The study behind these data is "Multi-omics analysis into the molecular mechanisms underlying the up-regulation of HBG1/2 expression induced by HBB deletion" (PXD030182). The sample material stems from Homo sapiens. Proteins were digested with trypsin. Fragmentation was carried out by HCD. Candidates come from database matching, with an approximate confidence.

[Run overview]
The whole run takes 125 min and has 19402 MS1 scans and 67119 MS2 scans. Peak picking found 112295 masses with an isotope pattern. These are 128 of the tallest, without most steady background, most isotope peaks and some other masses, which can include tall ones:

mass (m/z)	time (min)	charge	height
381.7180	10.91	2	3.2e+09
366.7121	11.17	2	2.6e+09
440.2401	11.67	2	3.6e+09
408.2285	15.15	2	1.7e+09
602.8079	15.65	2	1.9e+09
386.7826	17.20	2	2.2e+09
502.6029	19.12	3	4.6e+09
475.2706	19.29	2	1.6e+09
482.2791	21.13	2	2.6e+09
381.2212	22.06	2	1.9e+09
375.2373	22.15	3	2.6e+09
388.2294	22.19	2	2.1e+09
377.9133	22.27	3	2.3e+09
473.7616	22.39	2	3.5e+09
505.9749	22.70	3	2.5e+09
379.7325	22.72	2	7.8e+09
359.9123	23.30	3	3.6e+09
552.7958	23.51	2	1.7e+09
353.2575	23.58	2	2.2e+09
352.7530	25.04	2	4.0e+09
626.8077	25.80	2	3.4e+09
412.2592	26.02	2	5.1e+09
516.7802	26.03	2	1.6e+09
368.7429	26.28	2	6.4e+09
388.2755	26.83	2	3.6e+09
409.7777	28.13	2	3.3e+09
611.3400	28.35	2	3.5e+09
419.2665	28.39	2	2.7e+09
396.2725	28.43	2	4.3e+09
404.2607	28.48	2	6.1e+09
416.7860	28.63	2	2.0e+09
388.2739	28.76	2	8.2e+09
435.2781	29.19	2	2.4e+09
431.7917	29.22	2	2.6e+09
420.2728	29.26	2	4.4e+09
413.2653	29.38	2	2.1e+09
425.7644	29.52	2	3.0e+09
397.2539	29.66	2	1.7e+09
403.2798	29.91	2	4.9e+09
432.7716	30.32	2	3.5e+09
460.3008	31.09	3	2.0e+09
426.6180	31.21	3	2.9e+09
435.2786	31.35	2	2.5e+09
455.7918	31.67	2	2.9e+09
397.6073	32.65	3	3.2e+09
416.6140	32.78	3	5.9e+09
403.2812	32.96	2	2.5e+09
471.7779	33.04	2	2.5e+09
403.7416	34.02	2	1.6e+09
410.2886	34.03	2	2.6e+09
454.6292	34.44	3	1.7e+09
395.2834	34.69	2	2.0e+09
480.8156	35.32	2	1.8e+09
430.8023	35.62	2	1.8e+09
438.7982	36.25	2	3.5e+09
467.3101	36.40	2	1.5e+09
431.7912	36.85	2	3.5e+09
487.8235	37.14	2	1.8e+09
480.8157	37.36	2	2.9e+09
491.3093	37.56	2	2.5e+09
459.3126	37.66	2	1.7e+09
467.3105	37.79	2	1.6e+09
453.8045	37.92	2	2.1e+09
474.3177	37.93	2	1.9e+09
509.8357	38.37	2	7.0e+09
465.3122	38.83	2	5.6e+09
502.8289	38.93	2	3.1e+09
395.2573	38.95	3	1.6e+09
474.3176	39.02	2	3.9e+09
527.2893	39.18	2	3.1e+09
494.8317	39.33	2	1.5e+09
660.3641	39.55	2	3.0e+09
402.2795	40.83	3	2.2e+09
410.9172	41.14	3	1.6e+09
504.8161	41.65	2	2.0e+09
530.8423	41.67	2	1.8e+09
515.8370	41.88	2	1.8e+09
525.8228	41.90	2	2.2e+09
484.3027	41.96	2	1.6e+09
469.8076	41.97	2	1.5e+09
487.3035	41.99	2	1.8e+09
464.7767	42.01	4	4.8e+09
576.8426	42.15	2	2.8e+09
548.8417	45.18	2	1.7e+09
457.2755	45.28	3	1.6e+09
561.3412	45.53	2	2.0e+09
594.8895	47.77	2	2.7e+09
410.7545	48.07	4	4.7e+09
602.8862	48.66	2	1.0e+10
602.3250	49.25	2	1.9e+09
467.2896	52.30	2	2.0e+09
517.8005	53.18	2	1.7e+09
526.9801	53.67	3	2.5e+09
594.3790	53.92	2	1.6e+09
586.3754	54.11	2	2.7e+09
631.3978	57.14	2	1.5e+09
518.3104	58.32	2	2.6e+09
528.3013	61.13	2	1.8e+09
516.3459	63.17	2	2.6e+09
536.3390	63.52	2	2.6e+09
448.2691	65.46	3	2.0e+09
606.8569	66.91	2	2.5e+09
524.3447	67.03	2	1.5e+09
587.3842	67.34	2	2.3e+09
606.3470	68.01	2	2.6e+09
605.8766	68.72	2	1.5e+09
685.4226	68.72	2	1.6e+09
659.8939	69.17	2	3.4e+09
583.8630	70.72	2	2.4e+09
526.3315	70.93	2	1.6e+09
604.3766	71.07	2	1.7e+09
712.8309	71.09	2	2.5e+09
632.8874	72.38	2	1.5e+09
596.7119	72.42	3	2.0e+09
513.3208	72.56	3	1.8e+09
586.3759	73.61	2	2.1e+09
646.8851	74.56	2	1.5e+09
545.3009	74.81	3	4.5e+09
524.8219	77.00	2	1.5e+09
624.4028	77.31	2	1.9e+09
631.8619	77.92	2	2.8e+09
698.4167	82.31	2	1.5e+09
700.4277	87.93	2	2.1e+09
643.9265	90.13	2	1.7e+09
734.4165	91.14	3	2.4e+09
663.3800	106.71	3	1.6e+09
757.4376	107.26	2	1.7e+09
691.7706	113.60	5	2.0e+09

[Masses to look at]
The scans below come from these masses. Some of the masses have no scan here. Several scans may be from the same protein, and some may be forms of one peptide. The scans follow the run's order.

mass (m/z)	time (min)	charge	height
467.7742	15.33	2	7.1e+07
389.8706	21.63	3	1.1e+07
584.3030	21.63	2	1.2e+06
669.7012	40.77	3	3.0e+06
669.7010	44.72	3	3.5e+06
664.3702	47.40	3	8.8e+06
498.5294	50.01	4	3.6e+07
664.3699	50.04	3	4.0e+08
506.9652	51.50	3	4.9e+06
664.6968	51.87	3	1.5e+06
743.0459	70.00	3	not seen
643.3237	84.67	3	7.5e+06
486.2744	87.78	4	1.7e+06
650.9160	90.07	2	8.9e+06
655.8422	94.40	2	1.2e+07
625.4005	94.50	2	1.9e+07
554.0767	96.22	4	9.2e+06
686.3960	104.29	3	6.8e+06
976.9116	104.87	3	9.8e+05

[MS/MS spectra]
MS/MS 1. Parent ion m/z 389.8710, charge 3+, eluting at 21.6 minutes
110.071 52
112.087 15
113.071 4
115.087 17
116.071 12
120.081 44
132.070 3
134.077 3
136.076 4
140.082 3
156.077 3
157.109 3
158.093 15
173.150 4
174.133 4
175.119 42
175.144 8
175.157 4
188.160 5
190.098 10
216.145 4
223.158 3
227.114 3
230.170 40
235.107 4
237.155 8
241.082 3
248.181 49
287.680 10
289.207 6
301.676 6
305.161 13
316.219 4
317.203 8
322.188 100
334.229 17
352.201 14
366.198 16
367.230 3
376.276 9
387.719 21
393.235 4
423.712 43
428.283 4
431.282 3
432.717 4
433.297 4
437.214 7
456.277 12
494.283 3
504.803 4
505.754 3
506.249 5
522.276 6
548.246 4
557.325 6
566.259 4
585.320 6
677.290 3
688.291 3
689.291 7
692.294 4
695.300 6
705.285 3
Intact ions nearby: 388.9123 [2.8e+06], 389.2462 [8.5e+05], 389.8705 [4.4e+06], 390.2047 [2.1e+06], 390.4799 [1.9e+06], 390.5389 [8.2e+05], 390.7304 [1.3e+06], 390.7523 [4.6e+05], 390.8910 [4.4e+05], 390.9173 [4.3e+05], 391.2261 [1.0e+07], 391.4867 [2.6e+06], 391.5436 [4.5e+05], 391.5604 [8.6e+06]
Candidates, best first:
1. [TMT6plex]-SREEDFR, probability 99%
Protein: RNA-binding protein 12B (RBM12B, Q8IXT5)
Ions assigned:
| m/z | ion |
|---|---|
| 112.09 | imm(R-17) |
| 120.08 | imm(F) |
| 157.11 | y1-18 |
| 158.09 | y1-17 |
| 175.12 | y1 |
| 230.17 | intact tag |
| 237.16 | b2^2 |
| 289.21 | a1 |
| 301.68 | b3^2 |
| 305.16 | y2-17 |
| 317.20 | b1 |
| 322.19 | y2 |
| 366.20 | b4^2 |
| 423.71 | b5^2 |
| 437.21 | y3 |
| 456.28 | b2-17 |
| 548.25 | y4-18 |
| 566.26 | y4 |
| 585.32 | b3-17 |
| 677.29 | y5-18 |
| 695.30 | y5 |

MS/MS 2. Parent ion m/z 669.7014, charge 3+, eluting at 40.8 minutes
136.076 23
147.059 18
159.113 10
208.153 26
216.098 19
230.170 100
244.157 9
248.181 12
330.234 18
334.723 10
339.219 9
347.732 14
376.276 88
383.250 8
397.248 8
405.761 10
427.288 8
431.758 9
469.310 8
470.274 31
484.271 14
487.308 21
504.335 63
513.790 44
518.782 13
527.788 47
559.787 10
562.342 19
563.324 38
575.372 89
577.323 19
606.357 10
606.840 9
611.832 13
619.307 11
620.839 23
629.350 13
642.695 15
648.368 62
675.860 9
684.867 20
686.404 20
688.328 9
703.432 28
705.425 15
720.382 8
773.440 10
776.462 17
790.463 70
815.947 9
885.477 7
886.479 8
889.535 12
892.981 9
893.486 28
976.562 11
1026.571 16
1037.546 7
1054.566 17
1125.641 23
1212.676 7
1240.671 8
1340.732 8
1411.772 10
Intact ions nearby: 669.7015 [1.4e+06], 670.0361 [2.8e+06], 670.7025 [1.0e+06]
Candidates, best first:
1. [+229.1629]-M[+15.9949]RPGVAC[+71.0371]SVSQAQK[+229.1629], probability 90%
Protein: Large ribosomal subunit protein uL6 (RPL9, P32969)
Ions assigned:
| m/z | ion |
|---|---|
| 230.17 | intact tag |
| 244.16 | y2-17^2 |
| 376.28 | y1 |
| 469.31 | b2-64 |
| 487.31 | y2-17 |
| 504.34 | y2 |
| 559.79 | b8^2 |
| 575.37 | y3 |
| 648.37 | parent-64^3 |
| 686.40 | y4-17 |
| 703.43 | y4 |
| 773.44 | y5-17 |
| 790.46 | y5 |
| 815.95 | y13^2 |
| 889.54 | y6 |
| 976.56 | y7 |
| 1054.57 | b8-64 |
| 1240.67 | b10-64 |

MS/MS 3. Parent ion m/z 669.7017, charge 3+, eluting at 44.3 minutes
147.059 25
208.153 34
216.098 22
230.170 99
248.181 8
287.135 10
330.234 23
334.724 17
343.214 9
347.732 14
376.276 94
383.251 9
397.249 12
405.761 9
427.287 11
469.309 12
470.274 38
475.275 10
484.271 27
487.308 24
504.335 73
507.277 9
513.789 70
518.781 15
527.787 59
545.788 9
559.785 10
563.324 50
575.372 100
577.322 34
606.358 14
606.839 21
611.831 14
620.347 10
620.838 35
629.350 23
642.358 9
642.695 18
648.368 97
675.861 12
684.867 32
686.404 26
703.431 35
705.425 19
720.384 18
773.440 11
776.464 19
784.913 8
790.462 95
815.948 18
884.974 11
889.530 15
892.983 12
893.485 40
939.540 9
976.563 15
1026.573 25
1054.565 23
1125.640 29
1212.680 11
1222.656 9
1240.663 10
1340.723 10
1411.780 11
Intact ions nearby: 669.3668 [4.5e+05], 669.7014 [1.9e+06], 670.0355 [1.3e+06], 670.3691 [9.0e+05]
Same precursor as scan 2, but 3 min later. Shared peaks include scan 2's y1, y2, y3, y4, y5, y6, y7 and y13^2.
Candidates, best first:
1. [+229.1629]-M[+15.9949]RPGVAC[+71.0371]SVSQAQK[+229.1629], probability 90%
Protein: Large ribosomal subunit protein uL6 (RPL9, P32969)
Ions assigned:
| m/z | ion |
|---|---|
| 230.17 | intact tag |
| 287.14 | int. SQA |
| 376.28 | y1 |
| 469.31 | b2-64 |
| 487.31 | y2-17 |
| 504.34 | y2 |
| 559.79 | b8^2 |
| 575.37 | y3 |
| 648.37 | parent-64^3 |
| 686.40 | y4-17 |
| 703.43 | y4 |
| 773.44 | y5-17 |
| 790.46 | y5 |
| 815.95 | y13^2 |
| 889.53 | y6 |
| 976.56 | y7 |
| 1054.57 | b8-64 |
| 1240.66 | b10-64 |

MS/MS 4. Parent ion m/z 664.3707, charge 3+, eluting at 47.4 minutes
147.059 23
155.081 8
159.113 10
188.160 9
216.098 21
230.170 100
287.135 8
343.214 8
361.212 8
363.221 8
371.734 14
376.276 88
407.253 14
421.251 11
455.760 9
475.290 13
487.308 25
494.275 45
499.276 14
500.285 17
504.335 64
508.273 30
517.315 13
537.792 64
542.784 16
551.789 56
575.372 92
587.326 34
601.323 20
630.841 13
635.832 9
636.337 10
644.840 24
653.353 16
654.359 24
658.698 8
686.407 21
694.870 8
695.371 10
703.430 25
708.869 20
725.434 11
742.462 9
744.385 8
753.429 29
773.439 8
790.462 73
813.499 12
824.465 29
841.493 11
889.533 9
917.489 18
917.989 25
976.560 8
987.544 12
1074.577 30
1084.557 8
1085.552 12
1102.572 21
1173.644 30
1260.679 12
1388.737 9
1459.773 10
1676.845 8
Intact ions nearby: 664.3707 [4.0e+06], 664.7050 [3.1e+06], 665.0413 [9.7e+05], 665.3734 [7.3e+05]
Against scan 2, this peptide measures about 15.99 Da lighter. Shared peaks include scan 2's y1, y2, y3, y4, y5, y6 and y7. Shifted by that mass, divided by the ion's charge: scan 2's b8^2 to 551.79.
Candidates, best first:
1. [+229.1629]-MRPGVAC[+71.0371]SVSQAQK[+229.1629], probability 90%
Protein: Large ribosomal subunit protein uL6 (RPL9, P32969)
Ions assigned:
| m/z | ion |
|---|---|
| 155.08 | int. PG |
| 216.10 | int. SQ |
| 230.17 | intact tag |
| 287.14 | int. SQA |
| 361.21 | b1 |
| 376.28 | y1 |
| 421.25 | b6^2 |
| 487.31 | y2-17 |
| 500.29 | b2-17 |
| 504.34 | y2 |
| 508.27 | b7^2 |
| 517.32 | b2 |
| 542.78 | b8-18^2 |
| 551.79 | b8^2 |
| 575.37 | y3 |
| 601.32 | b9^2 |
| 635.83 | b10-18^2 |
| 636.34 | b10-18^2 13C |
| 644.84 | b10^2 |
| 654.36 | b4-17 |
| 658.70 | parent-17^3 |
| 686.41 | y4-17 |
| 703.43 | y4 |
| 708.87 | b11^2 |
| 744.39 | b12^2 |
| 753.43 | b5-17 |
| 773.44 | y5-17 |
| 790.46 | y5 |
| 813.50 | a6 |
| 824.47 | b6-17 |
| 841.49 | b6 |
| 889.53 | y6 |
| 976.56 | y7 |
| 1074.58 | a8 |
| 1084.56 | b8-18 |
| 1085.55 | b8-17 |
| 1102.57 | b8 |

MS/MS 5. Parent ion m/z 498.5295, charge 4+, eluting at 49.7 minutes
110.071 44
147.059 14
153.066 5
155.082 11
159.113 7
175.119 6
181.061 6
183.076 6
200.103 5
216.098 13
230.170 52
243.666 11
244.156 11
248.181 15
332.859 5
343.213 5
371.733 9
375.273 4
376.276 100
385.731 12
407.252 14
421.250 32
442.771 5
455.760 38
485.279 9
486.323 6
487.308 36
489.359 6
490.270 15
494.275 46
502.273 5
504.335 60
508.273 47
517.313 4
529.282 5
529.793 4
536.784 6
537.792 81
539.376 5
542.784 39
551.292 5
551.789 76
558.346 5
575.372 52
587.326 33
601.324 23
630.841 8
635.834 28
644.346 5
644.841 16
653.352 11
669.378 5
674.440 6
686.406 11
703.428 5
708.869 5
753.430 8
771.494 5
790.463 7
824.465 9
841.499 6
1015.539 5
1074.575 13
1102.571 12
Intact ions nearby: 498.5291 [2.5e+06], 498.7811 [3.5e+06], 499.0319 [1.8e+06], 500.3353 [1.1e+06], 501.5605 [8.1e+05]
The same neutral mass as scan 4, in a different charge state, but 2 min later. Recurring here: scan 4's b9^2, b10^2, b11^2, y1, y2, y3, y4 and y5.
Candidates, best first:
1. [+229.1629]-MRPGVAC[+71.0371]SVSQAQK[+229.1629], probability 90%
Protein: Large ribosomal subunit protein uL6 (RPL9, P32969)
Ions assigned:
| m/z | ion |
|---|---|
| 155.08 | int. PG |
| 200.10 | int. QA |
| 216.10 | int. SQ |
| 230.17 | intact tag |
| 244.16 | y2-17^2 |
| 376.28 | y1 |
| 385.73 | b5^2 |
| 421.25 | b6^2 |
| 486.32 | y2-18 |
| 487.31 | y2-17 |
| 494.28 | parent-17^4 |
| 504.34 | y2 |
| 508.27 | b7^2 |
| 517.31 | b2 |
| 542.78 | b8-18^2 |
| 551.79 | b8^2 |
| 558.35 | y3-17 |
| 575.37 | y3 |
| 601.32 | b9^2 |
| 635.83 | b10-18^2 |
| 644.84 | b10^2 |
| 686.41 | y4-17 |
| 703.43 | y4 |
| 708.87 | b11^2 |
| 753.43 | b5-17 |
| 790.46 | y5 |
| 824.47 | b6-17 |
| 841.50 | b6 |
| 1015.54 | b7 |
| 1074.58 | a8 |
| 1102.57 | b8 |

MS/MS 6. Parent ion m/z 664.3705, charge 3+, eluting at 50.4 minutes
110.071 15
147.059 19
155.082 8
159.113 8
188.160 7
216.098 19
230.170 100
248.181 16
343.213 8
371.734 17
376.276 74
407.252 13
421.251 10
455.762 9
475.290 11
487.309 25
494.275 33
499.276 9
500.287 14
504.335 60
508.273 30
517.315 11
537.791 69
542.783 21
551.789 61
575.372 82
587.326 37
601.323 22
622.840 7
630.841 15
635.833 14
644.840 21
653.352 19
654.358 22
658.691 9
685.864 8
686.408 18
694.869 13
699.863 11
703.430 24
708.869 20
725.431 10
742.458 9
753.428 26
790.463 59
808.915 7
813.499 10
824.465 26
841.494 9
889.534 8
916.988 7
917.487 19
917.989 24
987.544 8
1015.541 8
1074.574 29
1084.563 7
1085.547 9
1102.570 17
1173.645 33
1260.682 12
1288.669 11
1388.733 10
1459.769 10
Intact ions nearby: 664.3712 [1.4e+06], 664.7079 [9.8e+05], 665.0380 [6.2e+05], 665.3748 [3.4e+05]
The same precursor as scan 4, but 3 min later. The peaks in common include that scan's b10^2, b11^2, y1, y2, y3, y4, y5 and y6.
Candidates, best first:
1. [+229.1629]-MRPGVAC[+71.0371]SVSQAQK[+229.1629], probability 90%
Protein: Large ribosomal subunit protein uL6 (RPL9, P32969)
Ions assigned:
| m/z | ion |
|---|---|
| 155.08 | int. PG |
| 216.10 | int. SQ |
| 230.17 | intact tag |
| 376.28 | y1 |
| 421.25 | b6^2 |
| 487.31 | y2-17 |
| 500.29 | b2-17 |
| 504.34 | y2 |
| 508.27 | b7^2 |
| 517.32 | b2 |
| 542.78 | b8-18^2 |
| 551.79 | b8^2 |
| 575.37 | y3 |
| 601.32 | b9^2 |
| 635.83 | b10-18^2 |
| 644.84 | b10^2 |
| 654.36 | b4-17 |
| 658.69 | parent-17^3 |
| 686.41 | y4-17 |
| 699.86 | b11-18^2 |
| 703.43 | y4 |
| 708.87 | b11^2 |
| 753.43 | b5-17 |
| 790.46 | y5 |
| 813.50 | a6 |
| 824.47 | b6-17 |
| 841.49 | b6 |
| 889.53 | y6 |
| 987.54 | a7 |
| 1015.54 | b7 |
| 1074.57 | a8 |
| 1084.56 | b8-18 |
| 1085.55 | b8-17 |
| 1102.57 | b8 |
| 1260.68 | a10 |
| 1288.67 | b10 |

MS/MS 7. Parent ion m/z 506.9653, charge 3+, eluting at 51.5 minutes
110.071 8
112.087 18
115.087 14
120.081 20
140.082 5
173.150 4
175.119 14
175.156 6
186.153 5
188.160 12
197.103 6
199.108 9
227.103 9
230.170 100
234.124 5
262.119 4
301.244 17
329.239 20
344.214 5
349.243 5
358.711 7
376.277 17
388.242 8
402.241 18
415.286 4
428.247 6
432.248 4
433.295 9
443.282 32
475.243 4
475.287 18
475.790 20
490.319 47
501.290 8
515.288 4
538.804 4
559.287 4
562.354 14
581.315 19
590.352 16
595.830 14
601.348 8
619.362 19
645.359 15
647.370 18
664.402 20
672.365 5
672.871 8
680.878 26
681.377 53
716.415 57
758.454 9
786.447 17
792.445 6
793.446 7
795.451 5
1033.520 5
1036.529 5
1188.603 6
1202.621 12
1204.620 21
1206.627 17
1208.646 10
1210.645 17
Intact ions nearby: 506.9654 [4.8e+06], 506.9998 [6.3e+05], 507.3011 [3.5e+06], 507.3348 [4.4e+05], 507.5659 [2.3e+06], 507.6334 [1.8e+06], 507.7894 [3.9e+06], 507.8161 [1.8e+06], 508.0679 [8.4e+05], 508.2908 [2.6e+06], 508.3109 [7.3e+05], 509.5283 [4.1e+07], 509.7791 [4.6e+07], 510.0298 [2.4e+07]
Candidates, best first:
1. [TMT6plex]-VNFGRPEGGK[TMT6plex], probability 99%
Protein: RNA-binding protein 12B (RBM12B, Q8IXT5)
Ions assigned:
| m/z | ion |
|---|---|
| 112.09 | imm(R-17) |
| 120.08 | imm(F) |
| 199.11 | int. PE-28 |
| 227.10 | int. PE |
| 230.17 | intact tag |
| 234.12 | int. NF-28 |
| 262.12 | int. NF |
| 301.24 | a1 |
| 329.24 | b1 |
| 358.71 | y5^2 |
| 376.28 | y1 |
| 402.24 | b5^2 |
| 415.29 | a2 |
| 428.25 | y6-17^2 |
| 433.30 | y2 |
| 443.28 | b2 |
| 475.24 | int. NFGR |
| 490.32 | y3 |
| 501.29 | parent-17^3 |
| 515.29 | b7^2 |
| 538.80 | y8^2 |
| 562.35 | a3 |
| 590.35 | b3 |
| 595.83 | y9^2 |
| 601.35 | y4-18 |
| 619.36 | y4 |
| 647.37 | b4 |
| 716.42 | y5 |
| 786.45 | b5-17 |

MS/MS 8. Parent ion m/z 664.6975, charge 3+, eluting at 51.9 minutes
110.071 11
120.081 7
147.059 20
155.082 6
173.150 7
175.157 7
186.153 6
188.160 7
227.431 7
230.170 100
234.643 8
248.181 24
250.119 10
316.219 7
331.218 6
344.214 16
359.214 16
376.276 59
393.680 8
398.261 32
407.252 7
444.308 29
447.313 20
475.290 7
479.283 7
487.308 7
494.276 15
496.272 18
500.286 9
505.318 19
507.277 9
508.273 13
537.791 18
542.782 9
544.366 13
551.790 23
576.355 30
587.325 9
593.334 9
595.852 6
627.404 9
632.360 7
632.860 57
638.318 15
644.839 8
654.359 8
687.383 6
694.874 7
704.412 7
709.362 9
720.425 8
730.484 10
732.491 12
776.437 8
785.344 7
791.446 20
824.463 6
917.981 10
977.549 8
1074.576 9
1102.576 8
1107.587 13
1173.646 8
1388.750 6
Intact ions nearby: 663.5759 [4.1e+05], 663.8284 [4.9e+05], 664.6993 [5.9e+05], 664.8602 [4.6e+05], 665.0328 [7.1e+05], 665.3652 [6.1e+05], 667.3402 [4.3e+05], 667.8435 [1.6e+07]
Relative to scan 4, this peptide measures about 0.98 Da heavier. The peaks in common include that scan's b7^2, b8, b8^2, b10^2 and y1. Moved by the same mass: that scan's y2 to 505.32, y3 to 576.36, y4 to 704.41, y5 to 791.45, y7 to 977.55.
Candidates, best first:
1. [+229.1629]-MRPGVAC[+71.0371]SVSQAQ[+0.9840]K[+229.1629], probability 90%
Protein: Large ribosomal subunit protein uL6 (RPL9, P32969)
Ions assigned:
| m/z | ion |
|---|---|
| 230.17 | intact tag |
| 376.28 | y1 |
| 487.31 | y2-18 |
| 500.29 | b2-17 |
| 505.32 | y2 |
| 508.27 | b7^2 |
| 542.78 | b8-18^2 |
| 551.79 | b8^2 |
| 576.36 | y3 |
| 644.84 | b10^2 |
| 654.36 | b4-17 |
| 687.38 | y4-17 |
| 704.41 | y4 |
| 791.45 | y5 |
| 824.46 | b6-17 |
| 977.55 | y7 |
| 1074.58 | a8 |
| 1102.58 | b8 |

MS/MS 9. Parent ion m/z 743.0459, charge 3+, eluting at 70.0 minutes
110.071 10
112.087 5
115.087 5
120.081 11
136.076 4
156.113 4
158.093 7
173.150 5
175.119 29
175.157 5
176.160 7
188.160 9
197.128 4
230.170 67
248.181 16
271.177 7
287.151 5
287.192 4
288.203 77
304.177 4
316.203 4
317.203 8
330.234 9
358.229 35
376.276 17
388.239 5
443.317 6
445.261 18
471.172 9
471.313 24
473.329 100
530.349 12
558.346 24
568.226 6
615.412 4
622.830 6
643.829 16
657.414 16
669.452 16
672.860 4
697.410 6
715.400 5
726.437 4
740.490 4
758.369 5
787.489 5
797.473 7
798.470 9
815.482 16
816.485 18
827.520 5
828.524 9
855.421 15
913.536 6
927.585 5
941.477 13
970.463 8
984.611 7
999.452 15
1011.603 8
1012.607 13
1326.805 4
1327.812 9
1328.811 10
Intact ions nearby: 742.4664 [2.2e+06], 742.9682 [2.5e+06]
Candidates, best first:
1. [TMT6plex]-QLPEEDFRQPPEEDLR, probability 99%
Protein: RNA-binding protein 12B (RBM12B, Q8IXT5)
Ions assigned:
| m/z | ion |
|---|---|
| 112.09 | imm(R-17) |
| 120.08 | imm(F) |
| 158.09 | y1-17 |
| 175.12 | y1 |
| 230.17 | intact tag |
| 271.18 | y2-17 |
| 288.20 | y2 |
| 330.23 | a1 |
| 358.23 | b1 |
| 443.32 | a2 |
| 471.17 | int. PEED |
| 471.31 | b2 |
| 568.23 | int. PPEED |
| 622.83 | b8^2 |
| 643.83 | y10^2 |
| 697.41 | b4 |
| 758.37 | y6 |
| 855.42 | y7 |
| 941.48 | b6 |
| 970.46 | b14^2 |
Likely also present: [TMT6plex]-GTGIVSAPVPK[TMT6plex], charge 2, m/z 742.47; its peaks: y1 376.28, b2 388.24, b3 445.26, y2 473.33, b4 558.35, b5 657.41, y4 669.45, y5 740.49, b7 815.48, y6 827.52, b9 1011.60

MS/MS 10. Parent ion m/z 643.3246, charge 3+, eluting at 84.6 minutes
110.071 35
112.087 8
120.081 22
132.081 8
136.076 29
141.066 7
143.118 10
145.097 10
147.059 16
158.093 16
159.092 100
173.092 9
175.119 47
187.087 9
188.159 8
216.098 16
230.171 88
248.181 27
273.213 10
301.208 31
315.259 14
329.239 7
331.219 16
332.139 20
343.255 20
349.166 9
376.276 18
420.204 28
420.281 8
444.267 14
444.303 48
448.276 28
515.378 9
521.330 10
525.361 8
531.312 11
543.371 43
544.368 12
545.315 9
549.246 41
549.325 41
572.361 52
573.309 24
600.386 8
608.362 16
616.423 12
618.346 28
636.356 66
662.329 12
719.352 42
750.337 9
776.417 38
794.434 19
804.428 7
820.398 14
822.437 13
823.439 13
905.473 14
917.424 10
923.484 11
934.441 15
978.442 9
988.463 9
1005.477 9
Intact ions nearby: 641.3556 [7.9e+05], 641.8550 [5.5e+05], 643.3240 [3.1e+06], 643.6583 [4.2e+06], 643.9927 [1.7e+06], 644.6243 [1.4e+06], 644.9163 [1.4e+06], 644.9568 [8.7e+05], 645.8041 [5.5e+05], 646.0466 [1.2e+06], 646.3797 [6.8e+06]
Candidates, best first:
1. [+229.1629]-AFTSWTANTGIEAC[+71.0371]R, probability 90%
Protein: Peroxisomal acyl-coenzyme A oxidase 1 (ACOX1, Q15067)
Ions assigned:
| m/z | ion |
|---|---|
| 112.09 | imm(R-17) |
| 120.08 | imm(F) |
| 145.10 | int. TA-28 |
| 158.09 | y1-17 |
| 159.09 | imm(W) |
| 173.09 | int. TA |
| 175.12 | y1 |
| 216.10 | int. NT |
| 230.17 | intact tag |
| 273.21 | a1 |
| 301.21 | b1 |
| 332.14 | y2-17 |
| 349.17 | y2 |
| 420.20 | y3 |
| 420.28 | a2 |
| 448.28 | b2 |
| 521.33 | a3 |
| 531.31 | b3-18 |
| 549.25 | y4 |
| 549.33 | b3 |
| 608.36 | a4 |
| 618.35 | b4-18 |
| 636.36 | b4 |
| 662.33 | y5 |
| 719.35 | y6 |
| 804.43 | b5-18 |
| 820.40 | y7 |
| 822.44 | b5 |
| 823.44 | b5 13C |
| 905.47 | b6-18 |
| 917.42 | y8-17 |
| 923.48 | b6 |
| 934.44 | y8 |
| 1005.48 | y9 |

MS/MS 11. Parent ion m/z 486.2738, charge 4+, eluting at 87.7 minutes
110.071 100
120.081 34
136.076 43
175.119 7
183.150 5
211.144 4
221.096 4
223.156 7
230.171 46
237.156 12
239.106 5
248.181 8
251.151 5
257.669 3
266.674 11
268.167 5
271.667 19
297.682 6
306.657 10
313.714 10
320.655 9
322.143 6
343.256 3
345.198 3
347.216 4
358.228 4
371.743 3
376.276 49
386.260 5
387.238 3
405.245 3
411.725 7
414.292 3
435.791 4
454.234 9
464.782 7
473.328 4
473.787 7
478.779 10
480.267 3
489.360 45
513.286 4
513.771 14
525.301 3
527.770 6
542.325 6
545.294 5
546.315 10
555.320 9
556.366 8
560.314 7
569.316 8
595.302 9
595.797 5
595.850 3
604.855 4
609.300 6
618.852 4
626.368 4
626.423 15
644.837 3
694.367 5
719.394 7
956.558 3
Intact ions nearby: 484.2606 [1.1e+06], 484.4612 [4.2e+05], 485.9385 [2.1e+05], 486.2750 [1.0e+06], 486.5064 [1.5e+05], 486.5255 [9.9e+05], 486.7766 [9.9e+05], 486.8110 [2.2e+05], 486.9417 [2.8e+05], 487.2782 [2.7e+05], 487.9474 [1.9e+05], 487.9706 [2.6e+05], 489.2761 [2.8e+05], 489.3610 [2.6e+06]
Candidates, best first:
1. [TMT6plex]-SRS[Phospho]PLGFYVHLK[TMT6plex], probability 98%
Protein: RNA-binding protein 12B (RBM12B, Q8IXT5)
Ions assigned:
| m/z | ion |
|---|---|
| 110.07 | imm(H) |
| 120.08 | imm(F) |
| 136.08 | imm(Y) |
| 183.15 | int. PL-28 |
| 211.14 | int. PL |
| 223.16 | int. HL-28 |
| 230.17 | intact tag |
| 237.16 | b2^2 |
| 251.15 | int. HL |
| 268.17 | int. PLG |
| 271.67 | b3-98^2 |
| 313.71 | y3^2 |
| 320.66 | b3^2 |
| 376.28 | y1 |
| 405.25 | b6-98^2 |
| 454.23 | b6^2 |
| 478.78 | b7-98^2 |
| 489.36 | y2 |
| 513.29 | int. YVHL |
| 527.77 | b7^2 |
| 542.33 | b3-98 |
| 560.31 | b8-98^2 |
| 609.30 | b8^2 |
| 626.42 | y3 |
| 956.56 | b7-98 |

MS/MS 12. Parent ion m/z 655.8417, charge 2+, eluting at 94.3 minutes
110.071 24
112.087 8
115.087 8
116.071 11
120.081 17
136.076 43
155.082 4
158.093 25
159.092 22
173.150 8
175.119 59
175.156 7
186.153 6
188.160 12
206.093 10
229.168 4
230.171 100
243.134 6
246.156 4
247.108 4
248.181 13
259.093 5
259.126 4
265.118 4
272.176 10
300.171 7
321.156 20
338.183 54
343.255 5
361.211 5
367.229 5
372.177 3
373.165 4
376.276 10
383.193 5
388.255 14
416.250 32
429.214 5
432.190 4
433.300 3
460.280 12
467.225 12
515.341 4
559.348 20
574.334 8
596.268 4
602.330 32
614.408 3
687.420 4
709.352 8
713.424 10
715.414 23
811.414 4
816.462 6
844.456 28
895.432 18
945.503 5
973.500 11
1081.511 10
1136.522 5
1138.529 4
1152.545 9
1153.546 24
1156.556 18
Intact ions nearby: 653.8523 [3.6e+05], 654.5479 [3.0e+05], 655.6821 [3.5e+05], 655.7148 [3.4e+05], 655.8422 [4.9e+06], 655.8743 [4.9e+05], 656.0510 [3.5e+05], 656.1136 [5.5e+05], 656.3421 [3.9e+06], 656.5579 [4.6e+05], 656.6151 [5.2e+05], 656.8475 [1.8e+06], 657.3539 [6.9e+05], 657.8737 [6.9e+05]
Candidates, best first:
1. [TMT6plex]-WWLEEYR, probability 99%
Protein: 1,4-alpha-glucan-branching enzyme (GBE1, Q04446)
Ions assigned:
| m/z | ion |
|---|---|
| 112.09 | imm(R-17) |
| 136.08 | imm(Y) |
| 158.09 | y1-17 |
| 159.09 | imm(W) |
| 175.12 | y1 |
| 230.17 | intact tag |
| 243.13 | int. LE |
| 259.09 | int. EE |
| 272.18 | int. WL-28 |
| 300.17 | int. WL |
| 321.16 | y2-17 |
| 338.18 | y2 |
| 372.18 | int. LEE |
| 388.26 | a1 |
| 416.25 | b1 |
| 429.21 | int. WLE |
| 467.23 | y3 |
| 574.33 | a2 |
| 596.27 | y4 |
| 602.33 | b2 |
| 687.42 | a3 |
| 709.35 | y5 |
| 715.41 | b3 |
| 816.46 | a4 |
| 844.46 | b4 |
| 895.43 | y6 |
| 945.50 | a5 |
| 973.50 | b5 |

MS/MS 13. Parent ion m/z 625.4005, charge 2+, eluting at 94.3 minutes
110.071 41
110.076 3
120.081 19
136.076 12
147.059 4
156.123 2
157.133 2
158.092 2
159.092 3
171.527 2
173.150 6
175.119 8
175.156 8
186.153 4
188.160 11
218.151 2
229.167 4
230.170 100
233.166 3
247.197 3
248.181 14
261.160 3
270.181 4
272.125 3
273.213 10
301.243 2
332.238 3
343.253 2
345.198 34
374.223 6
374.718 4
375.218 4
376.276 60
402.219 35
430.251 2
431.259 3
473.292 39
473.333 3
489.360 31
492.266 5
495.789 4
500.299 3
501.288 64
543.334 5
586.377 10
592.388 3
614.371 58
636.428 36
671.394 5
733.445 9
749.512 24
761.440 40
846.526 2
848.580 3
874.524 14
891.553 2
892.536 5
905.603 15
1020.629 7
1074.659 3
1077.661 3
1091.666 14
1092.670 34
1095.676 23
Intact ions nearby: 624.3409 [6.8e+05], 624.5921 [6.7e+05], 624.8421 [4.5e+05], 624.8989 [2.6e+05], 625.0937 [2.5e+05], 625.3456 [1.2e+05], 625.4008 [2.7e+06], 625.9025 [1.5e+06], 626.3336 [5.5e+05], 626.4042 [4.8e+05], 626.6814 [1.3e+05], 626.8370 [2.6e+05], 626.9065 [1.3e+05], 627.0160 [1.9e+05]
Candidates, best first:
1. [TMT6plex]-DGVIFLK[TMT6plex], probability 60%
2. [TMT6plex]-DGVLFLK[TMT6plex], probability 40%
Leucine and isoleucine cannot be told apart here.
Protein: RNA-binding protein 12B (RBM12B, Q8IXT5) (or a close relative)
Ions assigned, assuming the first:
| m/z | ion |
|---|---|
| 120.08 | imm(F) |
| 230.17 | intact tag |
| 233.17 | int. IF-28 |
| 261.16 | int. IF |
| 270.18 | int. GVI |
| 345.20 | b1 |
| 374.22 | a2 |
| 376.28 | y1 |
| 402.22 | b2 |
| 473.29 | a3 |
| 489.36 | y2 |
| 501.29 | b3 |
| 586.38 | a4 |
| 614.37 | b4 |
| 636.43 | y3 |
| 733.45 | a5 |
| 749.51 | y4 |
| 761.44 | b5 |
| 846.53 | a6 |
| 848.58 | y5 |
| 874.52 | b6 |
| 905.60 | y6 |

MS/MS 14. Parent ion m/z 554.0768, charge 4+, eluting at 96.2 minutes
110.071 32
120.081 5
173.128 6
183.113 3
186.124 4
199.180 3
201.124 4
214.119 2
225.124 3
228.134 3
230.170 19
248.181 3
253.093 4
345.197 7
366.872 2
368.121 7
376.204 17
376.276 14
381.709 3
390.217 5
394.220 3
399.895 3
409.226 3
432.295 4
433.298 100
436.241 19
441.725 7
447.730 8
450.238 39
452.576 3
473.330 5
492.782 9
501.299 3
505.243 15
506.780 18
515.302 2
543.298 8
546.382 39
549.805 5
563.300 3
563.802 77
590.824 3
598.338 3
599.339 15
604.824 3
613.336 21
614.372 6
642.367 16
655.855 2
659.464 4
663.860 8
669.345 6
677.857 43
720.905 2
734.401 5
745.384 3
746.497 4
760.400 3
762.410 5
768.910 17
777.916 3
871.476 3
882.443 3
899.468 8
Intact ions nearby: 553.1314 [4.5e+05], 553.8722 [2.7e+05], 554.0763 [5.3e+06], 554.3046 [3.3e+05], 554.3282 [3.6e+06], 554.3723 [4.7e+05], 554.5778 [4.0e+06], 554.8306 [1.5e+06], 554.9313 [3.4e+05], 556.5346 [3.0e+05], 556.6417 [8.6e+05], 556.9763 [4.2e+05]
Candidates, best first:
1. [TMT6plex]-RDFNHINVELSLLGK[TMT6plex], probability 99%
Protein: Large ribosomal subunit protein uL6 (RPL9, P32969)
Ions assigned:
| m/z | ion |
|---|---|
| 110.07 | imm(H) |
| 120.08 | imm(F) |
| 173.13 | int. LS-28 |
| 183.11 | int. LS-18 |
| 186.12 | int. NV-28 |
| 201.12 | int. LS |
| 214.12 | int. NV |
| 228.13 | int. IN |
| 230.17 | intact tag |
| 376.20 | b7^3 |
| 376.28 | y1 |
| 381.71 | b4^2 |
| 409.23 | b8^3 |
| 433.30 | y2 |
| 441.73 | b5-17^2 |
| 450.24 | b5^2 |
| 501.30 | b2 |
| 506.78 | b6^2 |
| 546.38 | y3 |
| 563.80 | b7^2 |
| 604.82 | b8-17^2 |
| 613.34 | b8^2 |
| 659.46 | y4 |
| 669.35 | b9-17^2 |
| 677.86 | b9^2 |
| 734.40 | b10^2 |
| 745.38 | b4-17 |
| 746.50 | y5 |
| 762.41 | b4 |
| 768.91 | b11-18^2 |
| 777.92 | b11^2 |
| 871.48 | a5 |
| 882.44 | b5-17 |
| 899.47 | b5 |

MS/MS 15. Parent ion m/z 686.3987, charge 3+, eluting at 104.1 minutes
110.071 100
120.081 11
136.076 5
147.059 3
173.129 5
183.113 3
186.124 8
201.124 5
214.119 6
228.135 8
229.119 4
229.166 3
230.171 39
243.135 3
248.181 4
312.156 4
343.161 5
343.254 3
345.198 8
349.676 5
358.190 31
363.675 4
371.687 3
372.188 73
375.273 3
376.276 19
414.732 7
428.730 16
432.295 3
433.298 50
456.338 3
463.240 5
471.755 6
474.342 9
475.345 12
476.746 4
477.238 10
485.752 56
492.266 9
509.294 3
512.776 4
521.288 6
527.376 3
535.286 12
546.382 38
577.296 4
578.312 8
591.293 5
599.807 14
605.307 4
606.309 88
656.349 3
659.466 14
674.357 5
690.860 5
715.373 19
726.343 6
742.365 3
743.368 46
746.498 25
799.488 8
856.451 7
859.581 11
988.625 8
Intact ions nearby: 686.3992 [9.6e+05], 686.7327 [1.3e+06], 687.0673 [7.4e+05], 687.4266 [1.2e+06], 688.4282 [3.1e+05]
Against scan 14, this peptide measures about 156.10 Da lighter. Shared peaks include that scan's y1, y2, y3, y4 and y5. Moved by the same mass, divided by the ion's charge: scan 14's b2 to 345.20 (b1 here), b4 to 606.31 (b3 here), b5 to 743.37 (b4 here), b5^2 to 372.19 (b4^2 here), b6^2 to 428.73 (b5^2 here).
Candidates, best first:
1. [TMT6plex]-DFNHINVELSLLGK[TMT6plex], probability 99%
Protein: Large ribosomal subunit protein uL6 (RPL9, P32969)
Ions assigned:
| m/z | ion |
|---|---|
| 110.07 | imm(H) |
| 120.08 | imm(F) |
| 173.13 | int. LS-28 |
| 183.11 | int. LS-18 |
| 186.12 | int. NV-28 |
| 201.12 | int. LS |
| 214.12 | int. NV |
| 228.14 | int. IN |
| 229.12 | int. VE |
| 230.17 | intact tag |
| 243.14 | int. EL |
| 343.16 | int. NVE |
| 345.20 | b1 |
| 363.68 | b4-17^2 |
| 372.19 | b4^2 |
| 376.28 | y1 |
| 428.73 | b5^2 |
| 433.30 | y2 |
| 476.75 | b6-18^2 |
| 477.24 | b6-17^2 |
| 485.75 | b6^2 |
| 492.27 | b2 |
| 535.29 | b7^2 |
| 546.38 | y3 |
| 578.31 | a3 |
| 591.29 | b8-17^2 |
| 599.81 | b8^2 |
| 606.31 | b3 |
| 656.35 | b9^2 |
| 659.47 | y4 |
| 690.86 | b10-18^2 |
| 715.37 | a4 |
| 726.34 | b4-17 |
| 743.37 | b4 |
| 746.50 | y5 |
| 856.45 | b5 |
| 859.58 | y6 |
| 988.63 | y7 |

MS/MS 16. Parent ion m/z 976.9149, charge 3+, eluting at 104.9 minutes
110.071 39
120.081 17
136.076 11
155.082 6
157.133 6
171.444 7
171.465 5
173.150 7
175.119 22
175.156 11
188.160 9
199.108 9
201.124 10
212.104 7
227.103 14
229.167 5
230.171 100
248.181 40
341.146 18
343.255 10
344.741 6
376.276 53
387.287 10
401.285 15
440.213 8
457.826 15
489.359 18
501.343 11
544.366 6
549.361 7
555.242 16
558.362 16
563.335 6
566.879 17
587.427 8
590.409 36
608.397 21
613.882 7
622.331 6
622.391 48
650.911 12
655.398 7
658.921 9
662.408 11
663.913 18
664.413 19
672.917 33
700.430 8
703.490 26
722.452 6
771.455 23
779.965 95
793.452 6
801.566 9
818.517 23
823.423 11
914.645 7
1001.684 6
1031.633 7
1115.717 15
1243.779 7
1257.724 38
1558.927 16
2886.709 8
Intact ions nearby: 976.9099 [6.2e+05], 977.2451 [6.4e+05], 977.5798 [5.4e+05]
Candidates, best first:
1. [TMT6plex]-K[TMT6plex]TILSNQTVDIPENVDITLK[TMT6plex], probability 99%
Protein: Large ribosomal subunit protein uL6 (RPL9, P32969)
Ions assigned:
| m/z | ion |
|---|---|
| 199.11 | int. PE-28 |
| 201.12 | int. LS |
| 227.10 | int. PE |
| 230.17 | intact tag |
| 341.15 | int. PEN |
| 344.74 | b2^2 |
| 376.28 | y1 |
| 401.29 | b3^2 |
| 440.21 | int. PENV |
| 457.83 | b4^2 |
| 489.36 | y2 |
| 501.34 | b5^2 |
| 549.36 | b6-18^2 |
| 555.24 | int. PENVD |
| 558.36 | b6^2 |
| 587.43 | b1 |
| 590.41 | y3 |
| 613.88 | b7-17^2 |
| 622.39 | b7^2 |
| 663.91 | b8-18^2 |
| 664.41 | b8-17^2 |
| 672.92 | b8^2 |
| 703.49 | y4 |
| 722.45 | b9^2 |
| 771.46 | b10-17^2 |
| 779.97 | b10^2 |
| 801.57 | b3 |
| 818.52 | y5 |
| 914.65 | b4 |
| 1001.68 | b5 |
| 1031.63 | y7 |
| 1115.72 | b6 |
| 1243.78 | b7 |
| 1257.72 | y9 |
| 1558.93 | b10 |

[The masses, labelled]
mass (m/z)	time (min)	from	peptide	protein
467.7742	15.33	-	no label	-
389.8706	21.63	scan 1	[TMT6plex]-SREEDFR	RBM12B
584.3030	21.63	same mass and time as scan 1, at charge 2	[TMT6plex]-SREEDFR	RBM12B
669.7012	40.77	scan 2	[+229.1629]-M[+15.9949]RPGVAC[+71.0371]SVSQAQK[+229.1629]	RPL9
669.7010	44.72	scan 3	[+229.1629]-M[+15.9949]RPGVAC[+71.0371]SVSQAQK[+229.1629]	RPL9
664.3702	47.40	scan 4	[+229.1629]-MRPGVAC[+71.0371]SVSQAQK[+229.1629]	RPL9
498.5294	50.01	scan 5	[+229.1629]-MRPGVAC[+71.0371]SVSQAQK[+229.1629]	RPL9
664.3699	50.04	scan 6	[+229.1629]-MRPGVAC[+71.0371]SVSQAQK[+229.1629]	RPL9
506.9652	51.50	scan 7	[TMT6plex]-VNFGRPEGGK[TMT6plex]	RBM12B
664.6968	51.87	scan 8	[+229.1629]-MRPGVAC[+71.0371]SVSQAQ[+0.9840]K[+229.1629]	RPL9
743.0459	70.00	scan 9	[TMT6plex]-QLPEEDFRQPPEEDLR	RBM12B
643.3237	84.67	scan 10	[+229.1629]-AFTSWTANTGIEAC[+71.0371]R	ACOX1
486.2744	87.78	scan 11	[TMT6plex]-SRS[Phospho]PLGFYVHLK[TMT6plex]	RBM12B
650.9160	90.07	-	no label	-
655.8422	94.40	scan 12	[TMT6plex]-WWLEEYR	GBE1
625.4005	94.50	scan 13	[TMT6plex]-DGVIFLK[TMT6plex] (I or L uncertain)	RBM12B (or a close relative)
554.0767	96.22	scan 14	[TMT6plex]-RDFNHINVELSLLGK[TMT6plex]	RPL9
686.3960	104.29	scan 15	[TMT6plex]-DFNHINVELSLLGK[TMT6plex]	RPL9
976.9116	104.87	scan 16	[TMT6plex]-K[TMT6plex]TILSNQTVDIPENVDITLK[TMT6plex]	RPL9

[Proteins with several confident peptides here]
- Scans 1, 7, 9, 11 and 13: 5 peptides of RNA-binding protein 12B (RBM12B, Q8IXT5). These scans cover residues 181-187, 278-289, 645-660, 798-804 and 886-895 of its 1001 residues. 1 of the peptides could also come from a close relative.
- Scans 2, 3, 4, 5, 6, 8, 14, 15 and 16: 4 peptides of Large ribosomal subunit protein uL6 (RPL9, P32969). These scans cover residues 2-21, 36-50 and 128-141 of its 192 residues.